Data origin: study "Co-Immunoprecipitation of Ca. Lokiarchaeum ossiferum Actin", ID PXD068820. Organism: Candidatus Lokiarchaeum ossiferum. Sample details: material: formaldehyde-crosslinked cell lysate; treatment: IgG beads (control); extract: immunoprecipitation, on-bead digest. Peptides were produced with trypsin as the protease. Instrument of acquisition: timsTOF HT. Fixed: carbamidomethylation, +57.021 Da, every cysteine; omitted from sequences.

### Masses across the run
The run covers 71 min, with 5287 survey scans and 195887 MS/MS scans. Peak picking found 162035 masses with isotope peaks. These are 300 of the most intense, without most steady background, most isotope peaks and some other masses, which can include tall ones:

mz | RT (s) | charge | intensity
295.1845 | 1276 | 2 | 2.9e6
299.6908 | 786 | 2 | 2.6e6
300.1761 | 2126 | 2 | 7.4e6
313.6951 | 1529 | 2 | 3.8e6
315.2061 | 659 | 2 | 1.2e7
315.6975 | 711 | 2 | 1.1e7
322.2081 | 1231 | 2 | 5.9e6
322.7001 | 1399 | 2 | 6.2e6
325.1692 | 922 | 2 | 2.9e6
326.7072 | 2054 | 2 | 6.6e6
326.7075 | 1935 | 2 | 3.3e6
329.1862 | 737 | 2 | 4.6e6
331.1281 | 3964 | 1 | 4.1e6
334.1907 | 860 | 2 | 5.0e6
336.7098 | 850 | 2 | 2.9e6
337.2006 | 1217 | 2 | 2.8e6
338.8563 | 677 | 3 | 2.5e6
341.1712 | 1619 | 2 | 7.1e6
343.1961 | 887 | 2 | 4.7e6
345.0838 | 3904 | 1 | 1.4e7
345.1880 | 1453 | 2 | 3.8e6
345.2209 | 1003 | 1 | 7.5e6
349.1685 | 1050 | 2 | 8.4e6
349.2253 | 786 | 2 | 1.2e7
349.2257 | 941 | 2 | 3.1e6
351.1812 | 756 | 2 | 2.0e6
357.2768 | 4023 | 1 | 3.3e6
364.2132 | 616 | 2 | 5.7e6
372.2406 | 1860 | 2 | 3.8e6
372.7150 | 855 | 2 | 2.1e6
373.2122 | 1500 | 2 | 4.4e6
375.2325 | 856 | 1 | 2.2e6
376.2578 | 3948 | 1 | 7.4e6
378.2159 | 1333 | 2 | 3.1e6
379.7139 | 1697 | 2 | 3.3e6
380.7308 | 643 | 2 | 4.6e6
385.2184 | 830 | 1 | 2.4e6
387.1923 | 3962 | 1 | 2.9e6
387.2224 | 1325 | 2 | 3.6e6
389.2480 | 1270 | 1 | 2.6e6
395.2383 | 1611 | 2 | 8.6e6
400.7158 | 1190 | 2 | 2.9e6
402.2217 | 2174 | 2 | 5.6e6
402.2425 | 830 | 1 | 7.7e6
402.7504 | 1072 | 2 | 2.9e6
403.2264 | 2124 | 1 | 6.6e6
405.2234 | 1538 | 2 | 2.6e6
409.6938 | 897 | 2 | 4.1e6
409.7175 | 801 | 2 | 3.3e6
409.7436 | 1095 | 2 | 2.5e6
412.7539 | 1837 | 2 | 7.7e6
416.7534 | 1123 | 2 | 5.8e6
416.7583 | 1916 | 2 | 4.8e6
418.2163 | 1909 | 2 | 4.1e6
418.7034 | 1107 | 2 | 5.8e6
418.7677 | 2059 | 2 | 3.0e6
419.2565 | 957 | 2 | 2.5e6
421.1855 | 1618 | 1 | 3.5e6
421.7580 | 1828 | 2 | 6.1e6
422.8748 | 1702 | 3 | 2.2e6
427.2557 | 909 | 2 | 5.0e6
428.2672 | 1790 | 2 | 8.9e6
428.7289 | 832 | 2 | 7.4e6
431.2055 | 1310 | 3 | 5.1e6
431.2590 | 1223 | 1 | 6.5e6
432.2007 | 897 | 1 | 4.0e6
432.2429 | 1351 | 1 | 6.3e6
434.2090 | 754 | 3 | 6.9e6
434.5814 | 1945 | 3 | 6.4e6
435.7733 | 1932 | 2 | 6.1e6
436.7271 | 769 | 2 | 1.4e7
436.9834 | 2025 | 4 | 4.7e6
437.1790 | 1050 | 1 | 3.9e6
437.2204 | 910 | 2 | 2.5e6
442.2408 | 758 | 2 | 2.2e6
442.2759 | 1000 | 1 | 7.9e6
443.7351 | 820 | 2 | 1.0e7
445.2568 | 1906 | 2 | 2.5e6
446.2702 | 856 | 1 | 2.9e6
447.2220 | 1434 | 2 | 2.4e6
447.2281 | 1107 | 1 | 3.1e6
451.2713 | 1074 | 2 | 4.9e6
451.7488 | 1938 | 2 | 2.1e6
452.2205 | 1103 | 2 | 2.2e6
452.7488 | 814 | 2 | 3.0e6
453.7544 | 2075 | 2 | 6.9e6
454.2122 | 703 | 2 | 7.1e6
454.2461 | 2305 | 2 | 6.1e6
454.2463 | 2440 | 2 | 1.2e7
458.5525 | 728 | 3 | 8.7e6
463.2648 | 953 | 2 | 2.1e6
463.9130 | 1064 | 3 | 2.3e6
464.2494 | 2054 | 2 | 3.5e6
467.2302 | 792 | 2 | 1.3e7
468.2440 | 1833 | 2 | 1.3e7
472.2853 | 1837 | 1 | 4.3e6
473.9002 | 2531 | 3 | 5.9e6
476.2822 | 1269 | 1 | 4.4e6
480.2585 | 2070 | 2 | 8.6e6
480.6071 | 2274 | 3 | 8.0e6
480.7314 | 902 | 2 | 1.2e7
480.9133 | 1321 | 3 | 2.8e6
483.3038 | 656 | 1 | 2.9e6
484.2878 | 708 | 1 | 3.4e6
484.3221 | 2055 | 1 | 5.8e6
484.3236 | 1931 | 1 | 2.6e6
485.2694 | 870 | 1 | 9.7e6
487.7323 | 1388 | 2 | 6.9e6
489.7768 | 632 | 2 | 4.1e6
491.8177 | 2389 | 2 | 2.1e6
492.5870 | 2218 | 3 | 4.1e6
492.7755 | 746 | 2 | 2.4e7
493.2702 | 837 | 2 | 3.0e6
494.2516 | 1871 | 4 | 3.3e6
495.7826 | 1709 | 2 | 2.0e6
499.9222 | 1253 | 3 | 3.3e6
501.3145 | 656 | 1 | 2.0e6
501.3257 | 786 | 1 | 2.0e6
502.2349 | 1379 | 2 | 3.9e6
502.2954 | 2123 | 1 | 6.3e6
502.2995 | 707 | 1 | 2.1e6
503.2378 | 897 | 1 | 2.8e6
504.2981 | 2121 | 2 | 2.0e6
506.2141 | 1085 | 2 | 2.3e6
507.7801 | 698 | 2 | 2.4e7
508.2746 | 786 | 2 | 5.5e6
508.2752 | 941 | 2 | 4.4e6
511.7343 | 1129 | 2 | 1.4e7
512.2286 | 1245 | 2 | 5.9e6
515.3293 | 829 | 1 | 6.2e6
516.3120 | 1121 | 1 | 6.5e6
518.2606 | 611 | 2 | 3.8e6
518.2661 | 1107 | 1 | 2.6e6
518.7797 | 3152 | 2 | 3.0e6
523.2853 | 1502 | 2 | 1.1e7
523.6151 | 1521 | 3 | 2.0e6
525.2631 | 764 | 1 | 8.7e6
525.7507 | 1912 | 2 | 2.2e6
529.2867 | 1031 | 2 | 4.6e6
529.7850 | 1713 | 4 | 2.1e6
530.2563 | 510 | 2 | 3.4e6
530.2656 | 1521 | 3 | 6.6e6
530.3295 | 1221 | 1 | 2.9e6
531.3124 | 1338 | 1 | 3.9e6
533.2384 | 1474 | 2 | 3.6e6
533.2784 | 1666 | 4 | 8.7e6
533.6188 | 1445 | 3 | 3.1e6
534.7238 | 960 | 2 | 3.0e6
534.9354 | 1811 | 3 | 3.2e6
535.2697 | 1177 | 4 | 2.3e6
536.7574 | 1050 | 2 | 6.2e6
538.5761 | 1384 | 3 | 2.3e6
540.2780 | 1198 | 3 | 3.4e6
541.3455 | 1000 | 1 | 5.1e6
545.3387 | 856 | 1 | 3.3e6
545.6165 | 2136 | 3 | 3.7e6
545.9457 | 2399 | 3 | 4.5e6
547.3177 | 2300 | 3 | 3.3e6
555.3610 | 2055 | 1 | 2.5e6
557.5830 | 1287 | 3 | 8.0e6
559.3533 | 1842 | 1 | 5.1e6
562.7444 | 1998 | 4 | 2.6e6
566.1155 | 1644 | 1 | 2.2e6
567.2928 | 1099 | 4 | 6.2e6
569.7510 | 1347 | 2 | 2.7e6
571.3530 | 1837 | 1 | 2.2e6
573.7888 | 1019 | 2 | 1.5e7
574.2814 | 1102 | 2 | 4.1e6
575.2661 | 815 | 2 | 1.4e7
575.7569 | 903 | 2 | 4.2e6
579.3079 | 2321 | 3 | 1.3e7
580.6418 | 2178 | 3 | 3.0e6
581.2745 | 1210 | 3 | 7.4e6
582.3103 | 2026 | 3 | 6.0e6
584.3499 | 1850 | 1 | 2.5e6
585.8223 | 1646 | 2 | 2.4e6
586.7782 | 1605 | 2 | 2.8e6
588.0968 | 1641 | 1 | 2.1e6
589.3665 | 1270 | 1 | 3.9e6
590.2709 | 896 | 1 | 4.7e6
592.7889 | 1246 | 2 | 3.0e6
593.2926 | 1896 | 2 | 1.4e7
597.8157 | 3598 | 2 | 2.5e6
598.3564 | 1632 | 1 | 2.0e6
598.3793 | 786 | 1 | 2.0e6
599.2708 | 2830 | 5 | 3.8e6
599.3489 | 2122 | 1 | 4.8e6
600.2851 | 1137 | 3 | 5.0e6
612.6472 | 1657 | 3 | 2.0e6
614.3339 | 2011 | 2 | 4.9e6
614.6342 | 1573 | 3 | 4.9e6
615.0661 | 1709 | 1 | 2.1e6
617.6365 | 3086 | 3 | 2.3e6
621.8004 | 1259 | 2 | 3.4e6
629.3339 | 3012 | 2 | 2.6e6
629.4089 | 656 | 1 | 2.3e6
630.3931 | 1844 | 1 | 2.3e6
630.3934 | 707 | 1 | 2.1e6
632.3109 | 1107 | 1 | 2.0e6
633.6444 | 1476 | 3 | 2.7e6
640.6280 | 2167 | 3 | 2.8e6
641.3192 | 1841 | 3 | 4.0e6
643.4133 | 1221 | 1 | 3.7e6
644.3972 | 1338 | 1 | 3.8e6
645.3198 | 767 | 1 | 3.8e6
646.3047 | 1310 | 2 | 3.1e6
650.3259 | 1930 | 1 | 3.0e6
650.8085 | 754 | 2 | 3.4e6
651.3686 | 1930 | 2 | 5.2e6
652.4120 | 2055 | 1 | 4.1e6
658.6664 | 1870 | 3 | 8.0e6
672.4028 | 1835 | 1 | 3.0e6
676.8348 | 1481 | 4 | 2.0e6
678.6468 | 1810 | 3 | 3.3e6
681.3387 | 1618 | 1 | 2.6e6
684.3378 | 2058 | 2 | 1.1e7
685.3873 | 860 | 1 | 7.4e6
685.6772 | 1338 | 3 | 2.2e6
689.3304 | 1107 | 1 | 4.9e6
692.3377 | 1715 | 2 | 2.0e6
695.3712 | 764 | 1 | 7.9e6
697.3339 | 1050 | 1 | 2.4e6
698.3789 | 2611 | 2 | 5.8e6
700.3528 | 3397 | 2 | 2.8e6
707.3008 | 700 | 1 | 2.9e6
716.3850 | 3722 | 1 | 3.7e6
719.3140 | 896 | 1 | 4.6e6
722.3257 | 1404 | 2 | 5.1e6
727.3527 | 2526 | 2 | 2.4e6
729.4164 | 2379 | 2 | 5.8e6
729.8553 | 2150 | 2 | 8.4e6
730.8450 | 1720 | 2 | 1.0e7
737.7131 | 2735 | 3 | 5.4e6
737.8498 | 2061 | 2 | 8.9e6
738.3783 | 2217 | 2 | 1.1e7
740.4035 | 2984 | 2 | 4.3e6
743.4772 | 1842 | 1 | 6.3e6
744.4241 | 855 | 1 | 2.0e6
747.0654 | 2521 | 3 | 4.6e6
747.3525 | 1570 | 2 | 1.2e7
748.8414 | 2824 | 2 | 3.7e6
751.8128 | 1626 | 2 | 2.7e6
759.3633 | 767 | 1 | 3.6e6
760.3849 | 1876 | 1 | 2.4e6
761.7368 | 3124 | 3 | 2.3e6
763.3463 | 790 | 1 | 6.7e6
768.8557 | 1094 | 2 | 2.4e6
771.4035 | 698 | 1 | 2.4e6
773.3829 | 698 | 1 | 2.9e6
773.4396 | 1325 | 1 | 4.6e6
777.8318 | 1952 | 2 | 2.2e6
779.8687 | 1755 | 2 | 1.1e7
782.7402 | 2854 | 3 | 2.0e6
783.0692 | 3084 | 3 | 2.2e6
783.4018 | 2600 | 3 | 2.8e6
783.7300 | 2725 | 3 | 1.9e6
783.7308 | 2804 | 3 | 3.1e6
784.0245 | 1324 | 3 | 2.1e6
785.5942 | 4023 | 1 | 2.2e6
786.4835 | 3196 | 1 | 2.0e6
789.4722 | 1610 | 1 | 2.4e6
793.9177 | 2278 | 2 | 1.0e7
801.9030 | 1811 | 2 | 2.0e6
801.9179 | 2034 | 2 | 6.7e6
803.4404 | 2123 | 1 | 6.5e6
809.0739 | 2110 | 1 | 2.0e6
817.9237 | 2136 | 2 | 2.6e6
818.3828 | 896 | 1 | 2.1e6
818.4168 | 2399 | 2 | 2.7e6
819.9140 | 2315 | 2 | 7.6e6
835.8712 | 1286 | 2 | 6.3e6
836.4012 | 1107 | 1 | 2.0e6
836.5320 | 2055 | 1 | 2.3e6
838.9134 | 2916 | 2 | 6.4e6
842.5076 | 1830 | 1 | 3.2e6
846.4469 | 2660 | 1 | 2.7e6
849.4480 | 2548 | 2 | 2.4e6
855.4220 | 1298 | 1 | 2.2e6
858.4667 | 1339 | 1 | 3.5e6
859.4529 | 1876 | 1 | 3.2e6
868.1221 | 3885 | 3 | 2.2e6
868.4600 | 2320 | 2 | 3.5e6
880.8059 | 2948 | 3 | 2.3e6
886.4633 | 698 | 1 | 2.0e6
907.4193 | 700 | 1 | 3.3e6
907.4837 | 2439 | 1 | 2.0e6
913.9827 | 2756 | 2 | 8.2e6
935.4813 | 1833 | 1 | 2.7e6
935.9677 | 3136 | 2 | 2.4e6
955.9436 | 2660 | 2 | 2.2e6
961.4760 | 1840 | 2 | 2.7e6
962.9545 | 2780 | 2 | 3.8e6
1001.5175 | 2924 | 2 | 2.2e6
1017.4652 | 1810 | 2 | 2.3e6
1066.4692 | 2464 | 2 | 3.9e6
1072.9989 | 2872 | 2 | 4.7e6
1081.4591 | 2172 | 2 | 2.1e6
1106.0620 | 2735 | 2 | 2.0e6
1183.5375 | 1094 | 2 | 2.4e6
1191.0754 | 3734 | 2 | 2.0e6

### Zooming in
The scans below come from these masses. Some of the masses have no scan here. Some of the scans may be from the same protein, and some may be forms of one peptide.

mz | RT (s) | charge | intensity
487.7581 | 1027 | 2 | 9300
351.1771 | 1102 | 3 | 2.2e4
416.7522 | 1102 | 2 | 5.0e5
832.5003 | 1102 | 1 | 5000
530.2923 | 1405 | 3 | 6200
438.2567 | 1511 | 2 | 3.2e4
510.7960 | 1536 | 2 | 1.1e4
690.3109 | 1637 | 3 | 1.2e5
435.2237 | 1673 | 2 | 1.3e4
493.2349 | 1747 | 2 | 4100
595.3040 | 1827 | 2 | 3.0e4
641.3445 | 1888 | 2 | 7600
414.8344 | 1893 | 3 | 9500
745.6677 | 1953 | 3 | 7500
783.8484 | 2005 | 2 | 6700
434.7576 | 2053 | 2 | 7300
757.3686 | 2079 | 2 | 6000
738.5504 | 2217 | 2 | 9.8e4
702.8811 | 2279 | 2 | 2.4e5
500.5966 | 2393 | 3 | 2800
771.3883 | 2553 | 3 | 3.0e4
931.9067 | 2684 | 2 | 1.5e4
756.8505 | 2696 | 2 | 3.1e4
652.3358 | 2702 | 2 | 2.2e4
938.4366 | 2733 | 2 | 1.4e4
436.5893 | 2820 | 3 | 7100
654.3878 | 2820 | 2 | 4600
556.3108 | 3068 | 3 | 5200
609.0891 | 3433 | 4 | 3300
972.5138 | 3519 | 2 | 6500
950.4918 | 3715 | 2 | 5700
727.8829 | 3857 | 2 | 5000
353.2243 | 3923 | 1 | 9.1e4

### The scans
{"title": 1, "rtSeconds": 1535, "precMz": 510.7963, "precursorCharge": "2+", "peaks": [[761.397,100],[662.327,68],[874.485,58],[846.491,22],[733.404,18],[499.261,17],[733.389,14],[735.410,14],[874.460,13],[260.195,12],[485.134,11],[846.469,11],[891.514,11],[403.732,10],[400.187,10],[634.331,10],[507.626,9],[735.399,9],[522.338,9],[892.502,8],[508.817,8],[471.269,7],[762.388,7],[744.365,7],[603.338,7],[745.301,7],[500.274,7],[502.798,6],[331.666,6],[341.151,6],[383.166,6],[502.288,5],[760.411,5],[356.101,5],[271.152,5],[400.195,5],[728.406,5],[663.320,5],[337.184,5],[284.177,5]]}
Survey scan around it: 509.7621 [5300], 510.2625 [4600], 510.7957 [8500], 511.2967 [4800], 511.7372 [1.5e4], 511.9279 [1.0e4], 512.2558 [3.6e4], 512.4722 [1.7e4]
Match: RNEVYVLK, probability 99%
Source protein: ABC transporter ATP-binding protein (NEF87_004682, A0ABY6I1E7)
Matched peaks: {"761.397": "b6", "662.327": "b5", "874.485": "b7", "846.491": "a7", "733.404": "y6-NH3", "499.261": "b4", "260.195": "y2", "846.469": "y7-H2O", "634.331": "a5", "522.338": "y4", "471.269": "a4", "744.365": "b6-NH3", "331.666": "b5++", "383.166": "b3-NH3", "502.288": "precursor-NH3++", "271.152": "b2", "400.195": "b3"}

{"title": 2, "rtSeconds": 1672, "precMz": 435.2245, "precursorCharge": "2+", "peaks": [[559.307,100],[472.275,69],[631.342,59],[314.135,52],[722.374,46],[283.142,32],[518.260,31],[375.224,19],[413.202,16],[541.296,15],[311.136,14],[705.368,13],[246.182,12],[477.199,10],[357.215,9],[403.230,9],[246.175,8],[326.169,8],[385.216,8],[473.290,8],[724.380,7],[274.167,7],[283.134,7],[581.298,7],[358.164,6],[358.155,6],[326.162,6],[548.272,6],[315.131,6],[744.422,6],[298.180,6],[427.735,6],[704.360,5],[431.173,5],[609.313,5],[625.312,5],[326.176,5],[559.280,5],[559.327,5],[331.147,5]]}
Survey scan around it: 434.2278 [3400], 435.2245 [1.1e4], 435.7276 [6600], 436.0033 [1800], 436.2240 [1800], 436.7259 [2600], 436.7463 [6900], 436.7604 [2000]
Match: FYSPEVK, probability 90%
Source protein: GTP-binding protein (NEF87_004663, A0ABY6HYA9)
Matched peaks: {"559.307": "y5", "472.275": "y4", "314.135": "internal SPE", "722.374": "y6", "283.142": "a2", "375.224": "y3", "413.202": "internal SPEV", "541.296": "y5-H2O", "311.136": "b2", "246.182": "y2", "477.199": "internal YSPE", "357.215": "y3-H2O", "326.169": "internal PEV", "704.360": "y6-H2O"}

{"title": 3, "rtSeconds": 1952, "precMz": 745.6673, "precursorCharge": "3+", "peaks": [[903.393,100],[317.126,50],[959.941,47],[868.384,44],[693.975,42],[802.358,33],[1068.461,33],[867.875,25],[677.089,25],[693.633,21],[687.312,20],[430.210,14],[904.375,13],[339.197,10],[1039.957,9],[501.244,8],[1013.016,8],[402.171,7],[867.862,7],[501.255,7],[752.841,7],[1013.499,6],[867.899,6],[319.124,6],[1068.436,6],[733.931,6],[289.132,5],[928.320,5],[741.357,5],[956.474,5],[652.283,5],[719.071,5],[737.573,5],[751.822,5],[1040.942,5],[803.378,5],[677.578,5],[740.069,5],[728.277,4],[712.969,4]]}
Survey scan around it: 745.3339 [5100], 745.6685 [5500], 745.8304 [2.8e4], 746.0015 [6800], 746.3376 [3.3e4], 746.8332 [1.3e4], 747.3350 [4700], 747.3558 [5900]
Match: VGCIAMTEANHGSDTVNMEAK, probability 90%
Source protein: Crotonobetainyl-CoA reductase (NEF87_000713, A0ABY6HLN8)
Matched peaks: {"903.393": "y17++", "317.126": "b3", "959.941": "y18++", "868.384": "y16++ isotope", "802.358": "y15++", "1068.461": "y20++", "867.875": "y16++", "693.633": "y19+++", "687.312": "y13++", "430.210": "b4", "1039.957": "y19++", "501.244": "b5", "289.132": "a3", "751.822": "y14++"}

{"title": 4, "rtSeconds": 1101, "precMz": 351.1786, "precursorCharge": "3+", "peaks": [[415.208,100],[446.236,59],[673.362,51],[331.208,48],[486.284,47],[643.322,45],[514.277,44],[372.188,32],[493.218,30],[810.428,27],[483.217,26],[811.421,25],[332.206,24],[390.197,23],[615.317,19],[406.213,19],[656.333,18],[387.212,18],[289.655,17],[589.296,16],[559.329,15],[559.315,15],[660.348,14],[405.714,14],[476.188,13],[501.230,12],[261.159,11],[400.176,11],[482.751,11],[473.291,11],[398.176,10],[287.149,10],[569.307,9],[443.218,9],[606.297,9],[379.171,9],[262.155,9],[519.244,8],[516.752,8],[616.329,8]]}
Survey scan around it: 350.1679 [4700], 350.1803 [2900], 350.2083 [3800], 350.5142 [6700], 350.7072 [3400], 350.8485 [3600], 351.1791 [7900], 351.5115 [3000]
Match: SGPHNLDVGR, probability 99%
Source protein: glycine dehydrogenase (aminomethyl-transferring) (NEF87_002433, A0ABY6HRK8)
Matched peaks: {"446.236": "y4", "673.362": "y6", "331.208": "y3", "493.218": "b5", "810.428": "y7", "656.333": "y6-NH3", "559.315": "y5", "405.714": "y7++", "476.188": "b5-NH3", "482.751": "y9++", "606.297": "b6", "379.171": "b4"}

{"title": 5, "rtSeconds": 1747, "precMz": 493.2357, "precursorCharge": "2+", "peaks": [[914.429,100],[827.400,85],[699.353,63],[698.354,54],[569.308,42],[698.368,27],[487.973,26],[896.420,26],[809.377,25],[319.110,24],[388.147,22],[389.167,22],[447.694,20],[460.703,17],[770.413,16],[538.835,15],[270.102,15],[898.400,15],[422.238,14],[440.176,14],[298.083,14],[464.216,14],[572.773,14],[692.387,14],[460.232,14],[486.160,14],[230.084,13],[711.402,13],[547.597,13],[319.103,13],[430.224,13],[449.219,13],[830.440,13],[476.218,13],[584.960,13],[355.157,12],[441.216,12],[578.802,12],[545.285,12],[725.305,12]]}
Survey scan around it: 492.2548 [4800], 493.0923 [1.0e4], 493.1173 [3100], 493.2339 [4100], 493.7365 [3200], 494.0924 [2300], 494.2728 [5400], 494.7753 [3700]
Match: ASEEFFQK, probability 99%
Source protein: Proline--tRNA ligase (proS, A0ABY6HV82)
Matched peaks: {"914.429": "y7", "827.400": "y6", "698.354": "y5", "569.308": "y4", "896.420": "y7-H2O", "809.377": "y6-H2O", "422.238": "y3"}

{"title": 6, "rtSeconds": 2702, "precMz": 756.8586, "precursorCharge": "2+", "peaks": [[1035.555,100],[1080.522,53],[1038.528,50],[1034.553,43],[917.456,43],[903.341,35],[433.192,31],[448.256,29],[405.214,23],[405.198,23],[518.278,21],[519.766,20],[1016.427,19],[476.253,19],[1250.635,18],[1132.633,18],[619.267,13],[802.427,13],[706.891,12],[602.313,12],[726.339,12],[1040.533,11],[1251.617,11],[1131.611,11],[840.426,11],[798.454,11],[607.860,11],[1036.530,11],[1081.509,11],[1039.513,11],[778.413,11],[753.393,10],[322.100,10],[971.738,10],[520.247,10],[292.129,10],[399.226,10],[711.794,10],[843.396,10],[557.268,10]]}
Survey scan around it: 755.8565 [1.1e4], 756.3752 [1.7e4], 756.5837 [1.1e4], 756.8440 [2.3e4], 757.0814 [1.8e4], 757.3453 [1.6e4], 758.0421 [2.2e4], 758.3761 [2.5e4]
Match: MMGIYDLSPTQEK, probability 90%
Source protein: GTP-binding protein (NEF87_004663, A0ABY6HYA9)
Matched peaks: {"1080.522": "y9", "917.456": "y8", "433.192": "b4", "405.198": "a4", "1250.635": "y11", "802.427": "y7", "602.313": "y5"}

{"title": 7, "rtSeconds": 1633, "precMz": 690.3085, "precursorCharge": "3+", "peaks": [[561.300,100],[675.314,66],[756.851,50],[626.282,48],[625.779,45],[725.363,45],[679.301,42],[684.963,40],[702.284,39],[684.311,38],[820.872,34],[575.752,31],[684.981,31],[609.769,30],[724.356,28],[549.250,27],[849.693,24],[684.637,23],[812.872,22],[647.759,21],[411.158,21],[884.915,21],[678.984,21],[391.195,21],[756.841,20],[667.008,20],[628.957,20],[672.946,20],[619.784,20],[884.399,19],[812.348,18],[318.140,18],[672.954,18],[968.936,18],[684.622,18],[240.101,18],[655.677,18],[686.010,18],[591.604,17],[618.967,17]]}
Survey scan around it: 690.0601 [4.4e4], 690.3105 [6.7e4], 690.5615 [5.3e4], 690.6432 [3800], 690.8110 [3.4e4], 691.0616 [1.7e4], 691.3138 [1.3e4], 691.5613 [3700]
Match: EGNQQYVHQTCYGISER, probability 99%
Source protein: Proline--tRNA ligase (proS, A0ABY6HV82)
Matched peaks: {"561.300": "y5", "675.314": "y11++", "756.851": "y12++", "626.282": "y10++ isotope", "625.779": "y10++", "702.284": "b6-H2O", "684.311": "precursor-H2O+++", "820.872": "y13++", "724.356": "y6", "684.637": "precursor-NH3+++", "411.158": "b4-H2O", "884.915": "y14++", "391.195": "y3", "884.399": "y7"}

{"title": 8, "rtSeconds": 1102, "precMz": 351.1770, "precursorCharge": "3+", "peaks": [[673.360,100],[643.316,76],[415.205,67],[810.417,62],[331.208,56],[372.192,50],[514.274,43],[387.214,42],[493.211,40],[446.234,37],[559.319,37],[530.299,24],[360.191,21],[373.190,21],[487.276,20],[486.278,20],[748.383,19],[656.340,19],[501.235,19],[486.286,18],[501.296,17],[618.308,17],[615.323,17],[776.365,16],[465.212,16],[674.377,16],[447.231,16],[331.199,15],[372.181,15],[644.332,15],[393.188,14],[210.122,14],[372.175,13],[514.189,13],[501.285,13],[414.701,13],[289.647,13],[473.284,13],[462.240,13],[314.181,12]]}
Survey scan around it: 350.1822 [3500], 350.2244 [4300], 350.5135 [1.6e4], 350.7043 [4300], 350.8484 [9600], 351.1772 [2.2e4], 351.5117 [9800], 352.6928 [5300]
Same precursor as scan 4 and at about the same time. Shared peaks include scan 4's b5, y3, y4, y5, y6 and y7.
Match: SGPHNLDVGR, probability 98%
Source protein: glycine dehydrogenase (aminomethyl-transferring) (NEF87_002433, A0ABY6HRK8)
Matched peaks: {"673.360": "y6", "810.417": "y7", "331.208": "y3", "493.211": "b5", "446.234": "y4", "559.319": "y5", "656.340": "y6-NH3", "314.181": "y3-NH3"}

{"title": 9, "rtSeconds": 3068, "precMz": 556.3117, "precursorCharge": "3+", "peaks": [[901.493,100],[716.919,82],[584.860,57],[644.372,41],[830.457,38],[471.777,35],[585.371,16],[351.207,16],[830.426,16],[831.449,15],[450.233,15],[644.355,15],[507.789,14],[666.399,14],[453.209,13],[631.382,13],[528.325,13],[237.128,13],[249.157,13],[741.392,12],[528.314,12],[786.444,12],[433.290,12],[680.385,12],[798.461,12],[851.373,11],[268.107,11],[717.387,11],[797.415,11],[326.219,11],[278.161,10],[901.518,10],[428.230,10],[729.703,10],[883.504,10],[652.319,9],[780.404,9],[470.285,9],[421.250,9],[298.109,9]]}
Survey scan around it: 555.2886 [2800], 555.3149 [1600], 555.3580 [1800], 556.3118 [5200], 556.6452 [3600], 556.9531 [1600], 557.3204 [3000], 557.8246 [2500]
Match: AYTYILALGAEGLRR, probability 99%
Source protein: glycine dehydrogenase (aminomethyl-transferring) (NEF87_002433, A0ABY6HRK8)
Matched peaks: {"716.919": "y13++", "584.860": "y11++", "471.777": "y9++", "351.207": "y6++", "666.399": "y12++", "528.325": "y10++", "741.392": "y7-NH3", "798.461": "y14++"}

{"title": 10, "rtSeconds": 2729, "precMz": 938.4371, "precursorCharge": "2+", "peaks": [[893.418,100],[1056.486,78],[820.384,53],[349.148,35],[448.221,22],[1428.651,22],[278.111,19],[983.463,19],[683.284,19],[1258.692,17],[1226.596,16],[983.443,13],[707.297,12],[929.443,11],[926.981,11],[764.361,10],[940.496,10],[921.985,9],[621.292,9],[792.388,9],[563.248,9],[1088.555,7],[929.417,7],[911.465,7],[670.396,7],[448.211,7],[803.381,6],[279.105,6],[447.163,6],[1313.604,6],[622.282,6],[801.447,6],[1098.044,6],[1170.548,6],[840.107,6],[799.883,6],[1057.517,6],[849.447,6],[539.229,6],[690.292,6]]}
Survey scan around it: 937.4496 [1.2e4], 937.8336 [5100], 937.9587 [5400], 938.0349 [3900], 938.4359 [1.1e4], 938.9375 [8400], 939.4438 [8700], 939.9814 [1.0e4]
Match: NYAVDSGIYPLGSCTMK, probability 99%
Source protein: glycine dehydrogenase (aminomethyl-transferring) (NEF87_002433, A0ABY6HRK8)
Matched peaks: {"893.418": "y8", "1056.486": "y9", "820.384": "b8", "349.148": "b3", "448.221": "b4", "1428.651": "y13", "278.111": "b2", "683.284": "y6", "1226.596": "y11", "983.443": "b9", "707.297": "b7", "764.361": "y14++", "792.388": "a8", "563.248": "b5", "929.417": "precursor-H2O++", "1313.604": "y12", "799.883": "y15++", "539.229": "y4"}

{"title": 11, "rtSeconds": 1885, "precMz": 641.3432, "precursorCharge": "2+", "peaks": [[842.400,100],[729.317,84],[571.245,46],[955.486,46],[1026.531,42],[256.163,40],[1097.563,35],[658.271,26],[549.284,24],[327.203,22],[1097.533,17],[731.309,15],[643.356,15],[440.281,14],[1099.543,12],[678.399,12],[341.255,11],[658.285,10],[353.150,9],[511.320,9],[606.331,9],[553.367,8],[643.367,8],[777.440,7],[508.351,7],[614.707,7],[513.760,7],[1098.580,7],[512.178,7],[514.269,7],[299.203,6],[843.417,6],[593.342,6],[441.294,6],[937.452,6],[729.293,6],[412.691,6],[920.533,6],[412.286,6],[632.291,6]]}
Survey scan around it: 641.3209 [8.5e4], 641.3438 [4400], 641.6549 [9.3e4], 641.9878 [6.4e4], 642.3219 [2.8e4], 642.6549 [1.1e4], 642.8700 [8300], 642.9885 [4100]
Match: AIAALIASHGDDK, probability 99%
Source protein: Proline--tRNA ligase (proS, A0ABY6HV82)
Matched peaks: {"842.400": "y8", "729.317": "y7", "571.245": "y5", "955.486": "y9", "1026.531": "y10", "256.163": "b3", "1097.563": "y11", "549.284": "y11++", "327.203": "b4", "440.281": "b5", "658.285": "y6", "553.367": "b6", "513.760": "y10++", "412.691": "y8-H2O++"}

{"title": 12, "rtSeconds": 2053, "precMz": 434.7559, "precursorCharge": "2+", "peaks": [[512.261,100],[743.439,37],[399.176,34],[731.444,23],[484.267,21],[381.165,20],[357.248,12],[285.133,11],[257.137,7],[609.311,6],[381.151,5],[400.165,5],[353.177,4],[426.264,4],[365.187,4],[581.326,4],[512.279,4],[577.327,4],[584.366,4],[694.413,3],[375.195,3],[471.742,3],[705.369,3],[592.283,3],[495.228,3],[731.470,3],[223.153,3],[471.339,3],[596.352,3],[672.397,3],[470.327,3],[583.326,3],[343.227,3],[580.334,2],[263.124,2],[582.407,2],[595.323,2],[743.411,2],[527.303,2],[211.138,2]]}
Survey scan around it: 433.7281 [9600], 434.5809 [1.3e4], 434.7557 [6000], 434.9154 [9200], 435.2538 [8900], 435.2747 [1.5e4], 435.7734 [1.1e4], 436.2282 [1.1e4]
Match: HFNLPIK, probability 99%
Source protein: PAC2 family protein (NEF87_002669, A0ABY6HV02)
Matched peaks: {"512.261": "b4", "399.176": "b3", "731.444": "y6", "484.267": "a4", "381.165": "b3-H2O", "357.248": "y3", "285.133": "b2", "257.137": "a2", "609.311": "b5", "584.366": "y5", "705.369": "b6-NH3", "592.283": "b5-NH3", "495.228": "b4-NH3", "470.327": "y4"}

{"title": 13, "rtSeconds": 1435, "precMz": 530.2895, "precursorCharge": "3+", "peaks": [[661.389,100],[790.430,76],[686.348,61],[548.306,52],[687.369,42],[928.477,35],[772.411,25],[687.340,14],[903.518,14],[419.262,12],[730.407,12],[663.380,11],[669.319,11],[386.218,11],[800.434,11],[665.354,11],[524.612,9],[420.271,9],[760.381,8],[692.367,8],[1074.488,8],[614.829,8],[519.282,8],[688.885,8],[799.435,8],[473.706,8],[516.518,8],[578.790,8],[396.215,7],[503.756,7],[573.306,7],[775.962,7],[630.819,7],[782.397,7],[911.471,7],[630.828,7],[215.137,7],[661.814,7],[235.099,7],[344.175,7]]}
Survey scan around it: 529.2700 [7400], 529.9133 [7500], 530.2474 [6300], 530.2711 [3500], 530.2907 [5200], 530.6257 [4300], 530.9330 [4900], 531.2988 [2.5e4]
Match: SKIDQNLEIESGKK, probability 99%
Source protein: UDP-N-acetylglucosamine 2-epimerase (NEF87_004311, A0ABY6HWX1)
Matched peaks: {"661.389": "y6", "790.430": "y7", "686.348": "b6", "548.306": "y5", "687.369": "y12++", "928.477": "b8", "772.411": "y7-H2O", "903.518": "y8", "419.262": "y4", "669.319": "b6-NH3", "524.612": "precursor-NH3+++", "799.435": "b7", "573.306": "y10++", "782.397": "b7-NH3", "630.828": "y11++"}

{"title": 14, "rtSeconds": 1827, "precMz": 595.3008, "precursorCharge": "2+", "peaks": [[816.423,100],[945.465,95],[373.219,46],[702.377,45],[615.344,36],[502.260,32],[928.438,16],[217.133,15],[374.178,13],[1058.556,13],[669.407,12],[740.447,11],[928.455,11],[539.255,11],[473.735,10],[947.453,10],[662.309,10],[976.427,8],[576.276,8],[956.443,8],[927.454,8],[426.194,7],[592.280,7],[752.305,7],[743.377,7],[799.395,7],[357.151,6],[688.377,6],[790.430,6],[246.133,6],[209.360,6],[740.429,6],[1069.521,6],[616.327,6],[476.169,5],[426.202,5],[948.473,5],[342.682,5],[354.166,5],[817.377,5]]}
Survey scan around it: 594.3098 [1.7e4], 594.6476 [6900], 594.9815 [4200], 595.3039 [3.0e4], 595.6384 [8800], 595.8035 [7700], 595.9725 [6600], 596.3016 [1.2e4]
Match: MLENSLEPTR, probability 99%
Source protein: GTP-binding protein (NEF87_004663, A0ABY6HYA9)
Matched peaks: {"816.423": "y7", "945.465": "y8", "373.219": "y3", "702.377": "y6", "615.344": "y5", "502.260": "y4", "928.438": "y8-NH3", "217.133": "a2", "374.178": "b3", "1058.556": "y9", "927.454": "y8-H2O", "799.395": "y7-NH3", "342.682": "y6-H2O++", "817.377": "b7"}

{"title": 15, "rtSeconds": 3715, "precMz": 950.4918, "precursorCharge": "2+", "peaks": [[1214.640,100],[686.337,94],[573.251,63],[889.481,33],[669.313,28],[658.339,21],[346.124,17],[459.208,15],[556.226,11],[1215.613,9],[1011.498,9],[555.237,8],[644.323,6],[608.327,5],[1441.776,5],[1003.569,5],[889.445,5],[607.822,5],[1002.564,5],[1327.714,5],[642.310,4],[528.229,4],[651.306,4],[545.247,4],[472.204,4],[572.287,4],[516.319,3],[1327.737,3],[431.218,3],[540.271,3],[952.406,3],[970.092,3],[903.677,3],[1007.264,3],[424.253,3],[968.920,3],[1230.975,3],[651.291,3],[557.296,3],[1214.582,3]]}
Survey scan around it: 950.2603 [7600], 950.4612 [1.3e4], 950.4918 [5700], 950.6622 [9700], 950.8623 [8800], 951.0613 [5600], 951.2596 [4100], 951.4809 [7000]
Match: TDEINIPDIPEFEIVR, probability 90%
Source protein: glycine dehydrogenase (aminomethyl-transferring) (NEF87_002433, A0ABY6HRK8)
Matched peaks: {"1214.640": "y10", "686.337": "b6", "573.251": "b5", "889.481": "y7", "669.313": "b6-NH3", "658.339": "a6", "346.124": "b3", "459.208": "b4", "556.226": "b5-NH3", "1011.498": "b9", "555.237": "b5-H2O", "608.327": "y10++ isotope", "1441.776": "y12", "1003.569": "y8 isotope", "607.822": "y10++", "1002.564": "y8", "472.204": "internal DEIN", "516.319": "y4", "1327.737": "y11"}

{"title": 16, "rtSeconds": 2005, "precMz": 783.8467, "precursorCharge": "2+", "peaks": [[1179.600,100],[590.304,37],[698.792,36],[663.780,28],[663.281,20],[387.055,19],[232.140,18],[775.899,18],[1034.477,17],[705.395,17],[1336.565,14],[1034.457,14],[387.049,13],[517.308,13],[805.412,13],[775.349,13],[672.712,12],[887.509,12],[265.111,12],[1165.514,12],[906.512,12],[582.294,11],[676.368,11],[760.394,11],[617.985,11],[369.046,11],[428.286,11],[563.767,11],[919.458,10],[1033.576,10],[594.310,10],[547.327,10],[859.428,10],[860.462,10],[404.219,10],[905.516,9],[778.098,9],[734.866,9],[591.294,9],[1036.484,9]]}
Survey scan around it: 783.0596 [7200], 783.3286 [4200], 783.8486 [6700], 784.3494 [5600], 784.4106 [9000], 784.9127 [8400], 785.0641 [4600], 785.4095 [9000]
Match: GLACMDNEETTIGR, probability 99%
Source protein: glycine dehydrogenase (aminomethyl-transferring) (NEF87_002433, A0ABY6HRK8)
Matched peaks: {"698.792": "y12++", "663.780": "y11++ isotope", "663.281": "y11++", "232.140": "y2", "1034.477": "y9", "805.412": "y7", "775.349": "precursor-NH3++", "1165.514": "y10", "676.368": "y6", "919.458": "y8", "547.327": "y5"}

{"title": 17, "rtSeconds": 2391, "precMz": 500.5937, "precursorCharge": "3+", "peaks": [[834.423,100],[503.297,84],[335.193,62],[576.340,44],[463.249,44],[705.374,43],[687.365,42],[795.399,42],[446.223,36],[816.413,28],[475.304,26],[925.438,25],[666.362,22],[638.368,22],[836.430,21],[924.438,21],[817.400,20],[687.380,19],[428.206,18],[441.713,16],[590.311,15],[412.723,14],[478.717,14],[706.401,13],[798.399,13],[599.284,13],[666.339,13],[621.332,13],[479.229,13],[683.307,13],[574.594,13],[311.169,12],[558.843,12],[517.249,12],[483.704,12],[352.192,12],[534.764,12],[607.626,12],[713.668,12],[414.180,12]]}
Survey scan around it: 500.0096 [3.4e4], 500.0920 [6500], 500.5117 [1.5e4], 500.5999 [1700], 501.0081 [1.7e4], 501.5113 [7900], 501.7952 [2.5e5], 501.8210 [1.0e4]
Match: KFNLYEEIQTSK, probability 99%
Source protein: UDP-N-acetylglucosamine 2-epimerase (NEF87_004311, A0ABY6HWX1)
Matched peaks: {"834.423": "y7", "503.297": "b4", "335.193": "y3", "576.340": "y5", "463.249": "y4", "705.374": "y6", "687.365": "y6-H2O", "795.399": "b6", "446.223": "y4-NH3", "816.413": "y7-H2O", "475.304": "a4", "666.362": "b5", "638.368": "a5", "924.438": "b7", "817.400": "y7-NH3"}

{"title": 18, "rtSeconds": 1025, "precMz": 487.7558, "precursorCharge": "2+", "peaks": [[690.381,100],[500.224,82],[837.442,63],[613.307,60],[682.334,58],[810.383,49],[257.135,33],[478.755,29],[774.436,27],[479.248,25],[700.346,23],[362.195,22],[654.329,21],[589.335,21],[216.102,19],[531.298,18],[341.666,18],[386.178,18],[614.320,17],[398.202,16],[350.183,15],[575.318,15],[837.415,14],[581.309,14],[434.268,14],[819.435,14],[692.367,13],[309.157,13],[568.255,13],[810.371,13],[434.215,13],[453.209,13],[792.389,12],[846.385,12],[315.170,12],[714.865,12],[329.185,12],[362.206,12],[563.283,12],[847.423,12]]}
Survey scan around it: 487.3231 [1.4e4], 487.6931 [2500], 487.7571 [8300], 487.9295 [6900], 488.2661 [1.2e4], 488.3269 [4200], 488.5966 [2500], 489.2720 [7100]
Match: HFTNLSQK, probability 99%
Source protein: glycine dehydrogenase (aminomethyl-transferring) (NEF87_002433, A0ABY6HRK8)
Matched peaks: {"690.381": "y6", "500.224": "b4", "837.442": "y7", "613.307": "b5", "682.334": "b6-H2O", "810.383": "b7-H2O", "257.135": "a2", "478.755": "precursor-H2O++", "479.248": "precursor-NH3++", "700.346": "b6", "589.335": "y5", "341.666": "b6-H2O++", "386.178": "b3", "819.435": "y7-H2O", "329.185": "internal TNL", "362.206": "y3"}

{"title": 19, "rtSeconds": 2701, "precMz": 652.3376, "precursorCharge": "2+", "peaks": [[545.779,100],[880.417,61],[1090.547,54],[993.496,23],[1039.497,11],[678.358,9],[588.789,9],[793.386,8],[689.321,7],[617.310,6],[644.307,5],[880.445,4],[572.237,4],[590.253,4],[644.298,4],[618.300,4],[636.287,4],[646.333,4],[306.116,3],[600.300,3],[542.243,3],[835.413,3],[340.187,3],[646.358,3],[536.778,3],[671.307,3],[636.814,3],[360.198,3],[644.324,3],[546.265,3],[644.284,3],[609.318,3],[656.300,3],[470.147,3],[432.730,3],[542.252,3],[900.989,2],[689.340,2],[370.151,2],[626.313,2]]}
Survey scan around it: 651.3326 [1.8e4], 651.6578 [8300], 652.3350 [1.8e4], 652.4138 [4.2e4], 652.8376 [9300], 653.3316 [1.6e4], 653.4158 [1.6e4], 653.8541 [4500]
Match: NVPISDELFNR, probability 99%
Source protein: GTP-binding protein (NEF87_004663, A0ABY6HYA9)
Matched peaks: {"545.779": "y9++", "880.417": "y7", "1090.547": "y9", "993.496": "y8", "678.358": "y5", "793.386": "y6", "542.243": "internal PISDE", "536.778": "y9-H2O++", "626.313": "b6"}

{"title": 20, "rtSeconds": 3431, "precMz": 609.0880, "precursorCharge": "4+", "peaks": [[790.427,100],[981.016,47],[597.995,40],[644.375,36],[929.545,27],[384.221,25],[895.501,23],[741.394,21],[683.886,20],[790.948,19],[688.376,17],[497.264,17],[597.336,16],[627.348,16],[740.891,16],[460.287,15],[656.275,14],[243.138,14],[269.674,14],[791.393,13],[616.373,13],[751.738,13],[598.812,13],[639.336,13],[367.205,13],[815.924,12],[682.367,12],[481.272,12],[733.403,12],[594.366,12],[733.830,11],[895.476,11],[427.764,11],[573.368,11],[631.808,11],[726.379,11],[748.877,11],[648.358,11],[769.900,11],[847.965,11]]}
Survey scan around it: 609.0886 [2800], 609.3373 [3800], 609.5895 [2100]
Match: IFLVGNPIVDAVHENIEIANKK, probability 90%
Source protein: UDP-N-acetylglucosamine 2-epimerase (NEF87_004311, A0ABY6HWX1)
Matched peaks: {"790.427": "y14++", "981.016": "y18++", "644.375": "b6", "929.545": "y8", "384.221": "internal LVGN", "895.501": "y16++", "741.394": "y13++ isotope", "597.336": "y16+++", "627.348": "b6-NH3", "740.891": "y13++", "460.287": "y4", "639.336": "y11-NH3++", "573.368": "y5"}

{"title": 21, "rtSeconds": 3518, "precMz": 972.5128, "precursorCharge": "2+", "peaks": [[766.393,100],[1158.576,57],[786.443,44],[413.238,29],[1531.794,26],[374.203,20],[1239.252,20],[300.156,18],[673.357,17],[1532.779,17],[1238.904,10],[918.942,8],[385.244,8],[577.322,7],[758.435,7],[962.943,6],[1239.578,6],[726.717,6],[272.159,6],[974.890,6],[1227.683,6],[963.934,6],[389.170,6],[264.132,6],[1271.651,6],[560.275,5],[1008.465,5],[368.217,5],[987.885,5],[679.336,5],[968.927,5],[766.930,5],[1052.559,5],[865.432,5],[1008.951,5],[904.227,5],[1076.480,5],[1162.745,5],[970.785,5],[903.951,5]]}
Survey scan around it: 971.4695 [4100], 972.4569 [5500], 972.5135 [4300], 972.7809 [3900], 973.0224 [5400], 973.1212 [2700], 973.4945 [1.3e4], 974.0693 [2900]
Match: ADLIPYLPCPQVISTEK, probability 90%
Source protein: glycine dehydrogenase (aminomethyl-transferring) (NEF87_002433, A0ABY6HRK8)
Matched peaks: {"766.393": "y13++", "1158.576": "y10", "786.443": "b7", "413.238": "b4", "1531.794": "y13", "300.156": "b3", "673.357": "b6", "385.244": "a4", "577.322": "y5", "272.159": "a3", "1271.651": "y11"}

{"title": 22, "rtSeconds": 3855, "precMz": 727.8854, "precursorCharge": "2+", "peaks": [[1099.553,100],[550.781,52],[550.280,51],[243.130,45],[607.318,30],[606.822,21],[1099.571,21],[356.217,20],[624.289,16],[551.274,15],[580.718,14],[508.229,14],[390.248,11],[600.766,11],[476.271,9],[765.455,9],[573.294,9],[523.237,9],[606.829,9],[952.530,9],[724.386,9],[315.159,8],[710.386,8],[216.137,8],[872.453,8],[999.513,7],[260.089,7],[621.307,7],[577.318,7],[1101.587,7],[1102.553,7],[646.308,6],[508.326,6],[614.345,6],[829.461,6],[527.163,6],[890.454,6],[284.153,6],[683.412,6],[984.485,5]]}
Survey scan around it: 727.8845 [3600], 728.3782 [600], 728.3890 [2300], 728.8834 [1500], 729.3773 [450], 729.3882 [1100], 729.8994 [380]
Match: IEIPMFFTSIEK, probability 90%
Source protein: GTP-binding protein (NEF87_004663, A0ABY6HYA9)
Matched peaks: {"1099.553": "y9", "550.781": "y9++ isotope", "550.280": "y9++", "243.130": "b2", "607.318": "y10++ isotope", "606.822": "y10++", "356.217": "b3", "624.289": "internal PMFFT", "476.271": "y4", "523.237": "internal PMFF", "724.386": "y6", "577.318": "y5", "984.485": "y8-H2O"}

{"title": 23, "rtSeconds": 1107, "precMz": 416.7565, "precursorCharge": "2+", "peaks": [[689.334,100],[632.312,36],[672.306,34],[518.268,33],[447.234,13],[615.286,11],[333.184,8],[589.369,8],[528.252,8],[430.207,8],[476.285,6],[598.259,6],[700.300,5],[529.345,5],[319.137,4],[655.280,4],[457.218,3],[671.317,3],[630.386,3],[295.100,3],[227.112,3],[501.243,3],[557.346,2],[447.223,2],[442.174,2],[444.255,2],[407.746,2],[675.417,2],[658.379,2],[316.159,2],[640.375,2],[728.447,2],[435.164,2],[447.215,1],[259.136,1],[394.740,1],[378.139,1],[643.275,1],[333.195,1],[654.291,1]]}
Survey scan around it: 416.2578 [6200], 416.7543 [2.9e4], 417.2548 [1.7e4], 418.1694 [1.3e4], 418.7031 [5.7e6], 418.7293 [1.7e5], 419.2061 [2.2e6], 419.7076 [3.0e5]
Match: SRISITR, probability 90%
Matched peaks: {"589.369": "y5", "476.285": "y4", "529.345": "a5", "227.112": "b2-NH3", "557.346": "b5", "444.255": "b4", "407.746": "precursor-H2O++", "658.379": "b6", "640.375": "b6-H2O", "728.447": "y6-NH3", "259.136": "y2-NH3"}

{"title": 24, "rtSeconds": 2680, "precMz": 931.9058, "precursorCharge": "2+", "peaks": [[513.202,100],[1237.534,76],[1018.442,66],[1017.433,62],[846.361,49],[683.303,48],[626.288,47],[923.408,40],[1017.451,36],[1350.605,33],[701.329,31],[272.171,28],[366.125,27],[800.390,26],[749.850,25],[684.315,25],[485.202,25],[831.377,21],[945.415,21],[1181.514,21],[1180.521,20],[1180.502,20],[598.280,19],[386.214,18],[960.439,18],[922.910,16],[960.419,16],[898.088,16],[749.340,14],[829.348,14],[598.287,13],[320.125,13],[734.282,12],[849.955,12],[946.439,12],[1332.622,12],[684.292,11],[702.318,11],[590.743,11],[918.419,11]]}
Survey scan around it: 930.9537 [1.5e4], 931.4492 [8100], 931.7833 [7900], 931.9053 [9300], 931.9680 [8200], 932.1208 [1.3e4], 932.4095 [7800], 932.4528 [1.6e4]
Match: SDYFLGYGCVDEANPR, probability 99%
Source protein: Crotonobetainyl-CoA reductase (NEF87_000713, A0ABY6HLN8)
Matched peaks: {"513.202": "b4", "1237.534": "y11", "1018.442": "y9 isotope", "1017.433": "y9", "846.361": "b7", "683.303": "b6", "626.288": "b5", "1350.605": "y12", "701.329": "y6", "272.171": "y2", "366.125": "b3", "800.390": "y7", "485.202": "a4", "1181.514": "y10 isotope", "1180.502": "y10", "386.214": "y3", "922.910": "precursor-H2O++", "960.419": "y8", "749.340": "y13++", "598.287": "a5", "684.292": "y6-NH3"}

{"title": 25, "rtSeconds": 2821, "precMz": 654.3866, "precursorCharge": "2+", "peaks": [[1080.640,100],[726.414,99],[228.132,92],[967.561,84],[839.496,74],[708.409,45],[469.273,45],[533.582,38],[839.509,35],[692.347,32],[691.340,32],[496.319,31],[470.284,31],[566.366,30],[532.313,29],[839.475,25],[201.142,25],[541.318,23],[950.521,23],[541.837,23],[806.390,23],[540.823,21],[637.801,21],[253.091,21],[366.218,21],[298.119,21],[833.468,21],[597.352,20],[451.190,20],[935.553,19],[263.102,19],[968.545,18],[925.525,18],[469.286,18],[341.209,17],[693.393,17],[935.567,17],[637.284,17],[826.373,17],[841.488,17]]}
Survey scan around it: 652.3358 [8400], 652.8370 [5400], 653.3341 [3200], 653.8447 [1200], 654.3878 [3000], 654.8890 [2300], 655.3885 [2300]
Match: NILQITEIVHK, probability 99%
Source protein: glycine dehydrogenase (aminomethyl-transferring) (NEF87_002433, A0ABY6HRK8)
Matched peaks: {"1080.640": "y9", "726.414": "y6", "228.132": "b2", "967.561": "y8", "839.496": "y7", "708.409": "y6-H2O", "469.273": "b4", "496.319": "y4", "532.313": "y9-NH3++", "950.521": "y8-NH3", "540.823": "y9++", "366.218": "y3-NH3", "925.525": "b8"}

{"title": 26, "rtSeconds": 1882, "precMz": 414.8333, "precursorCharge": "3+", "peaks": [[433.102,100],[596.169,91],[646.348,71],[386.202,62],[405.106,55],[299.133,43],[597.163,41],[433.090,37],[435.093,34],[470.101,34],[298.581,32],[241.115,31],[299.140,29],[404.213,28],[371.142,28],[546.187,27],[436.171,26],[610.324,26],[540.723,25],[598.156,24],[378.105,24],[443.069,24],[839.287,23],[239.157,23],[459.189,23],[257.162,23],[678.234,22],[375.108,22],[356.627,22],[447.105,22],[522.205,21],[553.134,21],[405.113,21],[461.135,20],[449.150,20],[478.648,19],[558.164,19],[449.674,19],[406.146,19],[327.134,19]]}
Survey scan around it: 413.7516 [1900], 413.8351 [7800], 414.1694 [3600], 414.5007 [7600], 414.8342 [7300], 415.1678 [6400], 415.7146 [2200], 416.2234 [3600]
Match: not identified

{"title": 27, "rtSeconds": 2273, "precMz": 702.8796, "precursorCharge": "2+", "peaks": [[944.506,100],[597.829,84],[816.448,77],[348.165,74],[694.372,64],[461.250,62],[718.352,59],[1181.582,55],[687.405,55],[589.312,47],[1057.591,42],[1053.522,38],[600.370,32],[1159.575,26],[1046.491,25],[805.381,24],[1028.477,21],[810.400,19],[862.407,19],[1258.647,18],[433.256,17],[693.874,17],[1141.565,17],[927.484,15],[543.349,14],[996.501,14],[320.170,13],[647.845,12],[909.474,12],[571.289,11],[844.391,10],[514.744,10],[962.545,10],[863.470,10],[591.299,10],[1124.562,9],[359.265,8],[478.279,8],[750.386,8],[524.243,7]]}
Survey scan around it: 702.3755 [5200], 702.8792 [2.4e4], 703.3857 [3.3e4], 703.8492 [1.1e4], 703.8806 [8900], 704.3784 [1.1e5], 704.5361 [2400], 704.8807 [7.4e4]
Match: AGQNAVLNANYLR via the M+1 peak, probability 65%
Source protein: glycine dehydrogenase (aminomethyl-transferring) (NEF87_002433, A0ABY6HRK8), if the peptide is right
Matched peaks: {"1258.647": "y11-NH3", "433.256": "y3-H2O", "962.545": "y8", "863.470": "y7", "750.386": "y6", "524.243": "b6-NH3"}

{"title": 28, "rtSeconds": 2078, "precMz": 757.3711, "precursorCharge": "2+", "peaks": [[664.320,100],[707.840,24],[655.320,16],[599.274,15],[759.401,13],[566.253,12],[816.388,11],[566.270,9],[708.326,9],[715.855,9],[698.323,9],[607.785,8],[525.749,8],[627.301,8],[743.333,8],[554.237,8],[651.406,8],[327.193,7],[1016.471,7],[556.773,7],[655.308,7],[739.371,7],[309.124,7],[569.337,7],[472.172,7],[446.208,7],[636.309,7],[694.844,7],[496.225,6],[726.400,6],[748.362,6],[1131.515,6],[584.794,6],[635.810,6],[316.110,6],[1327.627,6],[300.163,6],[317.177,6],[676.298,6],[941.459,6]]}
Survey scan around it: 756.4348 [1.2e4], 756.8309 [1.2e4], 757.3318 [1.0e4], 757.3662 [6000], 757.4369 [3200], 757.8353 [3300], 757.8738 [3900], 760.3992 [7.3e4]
Match: VSPVDGGYKFEGMK, probability 90%
Source protein: Crotonobetainyl-CoA reductase (NEF87_000713, A0ABY6HLN8)
Matched peaks: {"664.320": "y12++", "707.840": "y13++", "655.320": "y12-H2O++", "566.253": "y10++", "1016.471": "y9", "739.371": "y6", "446.208": "y4-H2O", "748.362": "precursor-H2O++", "1131.515": "y10", "1327.627": "y12", "941.459": "y8-H2O"}

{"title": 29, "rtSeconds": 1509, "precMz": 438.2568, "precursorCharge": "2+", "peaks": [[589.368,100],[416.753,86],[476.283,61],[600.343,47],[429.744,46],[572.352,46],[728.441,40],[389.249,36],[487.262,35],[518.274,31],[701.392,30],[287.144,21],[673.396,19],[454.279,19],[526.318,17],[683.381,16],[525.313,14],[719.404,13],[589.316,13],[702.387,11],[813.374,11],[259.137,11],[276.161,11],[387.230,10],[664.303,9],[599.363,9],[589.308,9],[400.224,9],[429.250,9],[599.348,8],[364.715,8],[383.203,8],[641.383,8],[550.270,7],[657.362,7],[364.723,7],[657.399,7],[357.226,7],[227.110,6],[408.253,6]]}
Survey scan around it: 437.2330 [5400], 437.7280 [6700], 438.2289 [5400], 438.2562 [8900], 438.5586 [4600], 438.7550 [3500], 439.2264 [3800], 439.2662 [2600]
Compared with scan 23, the neutral mass is about 43.00 Da heavier. Recurring here: scan 23's y4 and y5. Shifted by that mass: that scan's b4 to 487.262, b5 to 600.343, b6 to 701.392.
Match: [Carbamyl]-SRISITR, probability 85%
Matched peaks: {"589.368": "y5", "476.283": "y4", "600.343": "b5", "429.744": "precursor-NH3++", "572.352": "a5", "728.441": "y6-NH3", "389.249": "y3", "487.262": "b4", "701.392": "b6", "287.144": "b2", "673.396": "a6", "683.381": "b6-H2O", "259.137": "y2-NH3", "276.161": "y2", "400.224": "b3", "429.250": "precursor-H2O++", "383.203": "b3-NH3", "364.723": "y6-NH3++", "357.226": "internal RIS"}

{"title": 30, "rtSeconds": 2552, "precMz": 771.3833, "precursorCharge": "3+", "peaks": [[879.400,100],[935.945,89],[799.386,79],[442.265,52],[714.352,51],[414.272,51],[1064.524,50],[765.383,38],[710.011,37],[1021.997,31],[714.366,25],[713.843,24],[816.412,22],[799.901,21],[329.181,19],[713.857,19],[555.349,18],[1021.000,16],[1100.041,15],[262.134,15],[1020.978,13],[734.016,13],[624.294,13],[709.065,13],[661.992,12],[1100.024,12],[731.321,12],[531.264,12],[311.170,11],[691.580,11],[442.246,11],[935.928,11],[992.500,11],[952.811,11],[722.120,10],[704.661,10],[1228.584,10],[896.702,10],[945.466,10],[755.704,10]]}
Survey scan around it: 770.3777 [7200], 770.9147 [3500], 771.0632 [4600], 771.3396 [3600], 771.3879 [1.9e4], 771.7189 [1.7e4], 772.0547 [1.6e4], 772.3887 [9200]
Match: LASGILCGNPTFQHGGTPELDK, probability 90%
Source protein: Crotonobetainyl-CoA reductase (NEF87_000713, A0ABY6HLN8)
Matched peaks: {"879.400": "y16++", "935.945": "y17++", "799.386": "y15++", "442.265": "b5", "414.272": "a5", "1064.524": "y20++", "765.383": "precursor-H2O+++", "710.011": "y20+++", "816.412": "y8", "329.181": "b4", "713.857": "y13++", "555.349": "b6", "1021.000": "y19++", "1100.024": "y21++", "311.170": "b4-H2O", "992.500": "y18++", "1228.584": "y11"}

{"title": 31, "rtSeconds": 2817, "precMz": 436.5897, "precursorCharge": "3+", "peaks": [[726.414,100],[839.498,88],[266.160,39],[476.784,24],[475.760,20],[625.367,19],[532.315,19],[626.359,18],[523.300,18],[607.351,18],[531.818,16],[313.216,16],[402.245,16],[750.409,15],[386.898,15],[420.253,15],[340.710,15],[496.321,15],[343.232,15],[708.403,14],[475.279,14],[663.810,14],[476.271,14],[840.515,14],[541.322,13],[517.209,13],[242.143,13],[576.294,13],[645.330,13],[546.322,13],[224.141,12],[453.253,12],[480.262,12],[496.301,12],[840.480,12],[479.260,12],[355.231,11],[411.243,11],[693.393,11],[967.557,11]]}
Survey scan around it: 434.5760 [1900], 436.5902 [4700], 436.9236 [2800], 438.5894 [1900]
Same neutral mass as scan 25, in a different charge state and at about the same time. The peaks in common include scan 25's y4, y6, y7 and y8.
Match: NILQITEIVHK, probability 99%
Source protein: glycine dehydrogenase (aminomethyl-transferring) (NEF87_002433, A0ABY6HRK8)
Matched peaks: {"726.414": "y6", "839.498": "y7", "266.160": "y2-H2O", "625.367": "y5", "532.315": "y9-NH3++", "607.351": "y5-H2O", "531.818": "y9-H2O++", "420.253": "y7++", "496.321": "y4", "708.403": "y6-H2O", "475.279": "y8-H2O++", "479.260": "internal EIVH", "355.231": "internal ILQ", "411.243": "y7-H2O++", "967.557": "y8"}

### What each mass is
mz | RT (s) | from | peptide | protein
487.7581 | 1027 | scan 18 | HFTNLSQK | glycine dehydrogenase (aminomethyl-transferring) (A0ABY6HRK8)
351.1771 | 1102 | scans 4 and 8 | SGPHNLDVGR | glycine dehydrogenase (aminomethyl-transferring) (A0ABY6HRK8)
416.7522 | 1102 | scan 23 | SRISITR | -
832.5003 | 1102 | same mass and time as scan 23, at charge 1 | SRISITR | -
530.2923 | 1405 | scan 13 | SKIDQNLEIESGKK | UDP-N-acetylglucosamine 2-epimerase (A0ABY6HWX1)
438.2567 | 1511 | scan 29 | [Carbamyl]-SRISITR | -
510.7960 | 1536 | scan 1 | RNEVYVLK | ABC transporter ATP-binding protein (A0ABY6I1E7)
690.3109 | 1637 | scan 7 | EGNQQYVHQTCYGISER | proS
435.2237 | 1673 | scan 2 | FYSPEVK | GTP-binding protein (A0ABY6HYA9)
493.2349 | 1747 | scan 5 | ASEEFFQK | proS
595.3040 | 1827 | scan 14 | MLENSLEPTR | GTP-binding protein (A0ABY6HYA9)
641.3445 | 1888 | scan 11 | AIAALIASHGDDK | proS
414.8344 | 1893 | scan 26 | not assigned | -
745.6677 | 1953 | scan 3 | VGCIAMTEANHGSDTVNMEAK | Crotonobetainyl-CoA reductase (A0ABY6HLN8)
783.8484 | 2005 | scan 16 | GLACMDNEETTIGR | glycine dehydrogenase (aminomethyl-transferring) (A0ABY6HRK8)
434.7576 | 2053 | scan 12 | HFNLPIK | PAC2 family protein (A0ABY6HV02)
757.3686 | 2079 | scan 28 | VSPVDGGYKFEGMK | Crotonobetainyl-CoA reductase (A0ABY6HLN8)
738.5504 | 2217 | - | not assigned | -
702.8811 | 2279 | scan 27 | AGQNAVLNANYLR via the M+1 peak (uncertain) | glycine dehydrogenase (aminomethyl-transferring) (A0ABY6HRK8), if the peptide is right
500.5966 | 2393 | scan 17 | KFNLYEEIQTSK | UDP-N-acetylglucosamine 2-epimerase (A0ABY6HWX1)
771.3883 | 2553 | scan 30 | LASGILCGNPTFQHGGTPELDK | Crotonobetainyl-CoA reductase (A0ABY6HLN8)
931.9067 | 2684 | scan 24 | SDYFLGYGCVDEANPR | Crotonobetainyl-CoA reductase (A0ABY6HLN8)
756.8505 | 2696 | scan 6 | MMGIYDLSPTQEK | GTP-binding protein (A0ABY6HYA9)
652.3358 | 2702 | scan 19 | NVPISDELFNR | GTP-binding protein (A0ABY6HYA9)
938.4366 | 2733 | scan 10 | NYAVDSGIYPLGSCTMK | glycine dehydrogenase (aminomethyl-transferring) (A0ABY6HRK8)
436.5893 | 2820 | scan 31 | NILQITEIVHK | glycine dehydrogenase (aminomethyl-transferring) (A0ABY6HRK8)
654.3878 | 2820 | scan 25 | NILQITEIVHK | glycine dehydrogenase (aminomethyl-transferring) (A0ABY6HRK8)
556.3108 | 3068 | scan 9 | AYTYILALGAEGLRR | glycine dehydrogenase (aminomethyl-transferring) (A0ABY6HRK8)
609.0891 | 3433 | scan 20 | IFLVGNPIVDAVHENIEIANKK | UDP-N-acetylglucosamine 2-epimerase (A0ABY6HWX1)
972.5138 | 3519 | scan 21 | ADLIPYLPCPQVISTEK | glycine dehydrogenase (aminomethyl-transferring) (A0ABY6HRK8)
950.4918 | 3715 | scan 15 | TDEINIPDIPEFEIVR | glycine dehydrogenase (aminomethyl-transferring) (A0ABY6HRK8)
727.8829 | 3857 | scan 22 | IEIPMFFTSIEK | GTP-binding protein (A0ABY6HYA9)
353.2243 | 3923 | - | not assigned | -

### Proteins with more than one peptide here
- Scans 2, 6, 14, 19 and 22: 5 peptides of GTP-binding protein (NEF87_004663, A0ABY6HYA9). These scans cover residues 3-13, 33-45, 73-82, 153-159 and 195-206 of its 222 residues.
- Scans 3, 24, 28 and 30: 4 peptides of Crotonobetainyl-CoA reductase (NEF87_000713, A0ABY6HLN8). These scans cover residues 121-142, 153-187 and 196-211 of its 431 residues.
- Scans 4, 8, 9, 10, 15, 16, 18, 21, 25 and 31: 8 peptides of glycine dehydrogenase (aminomethyl-transferring) (NEF87_002433, A0ABY6HRK8). These scans cover residues 41-81, 224-234, 289-319, 333-347 and 454-463 of its 477 residues. Scan 27 may belong here too.
- Scans 5, 7 and 11: 3 peptides of Proline--tRNA ligase (proS, A0ABY6HV82). These scans cover residues 271-300 and 330-337 of its 510 residues.
- Scans 13, 17 and 20: 3 peptides of UDP-N-acetylglucosamine 2-epimerase (NEF87_004311, A0ABY6HWX1). These scans cover residues 172-207 and 254-265 of its 450 residues.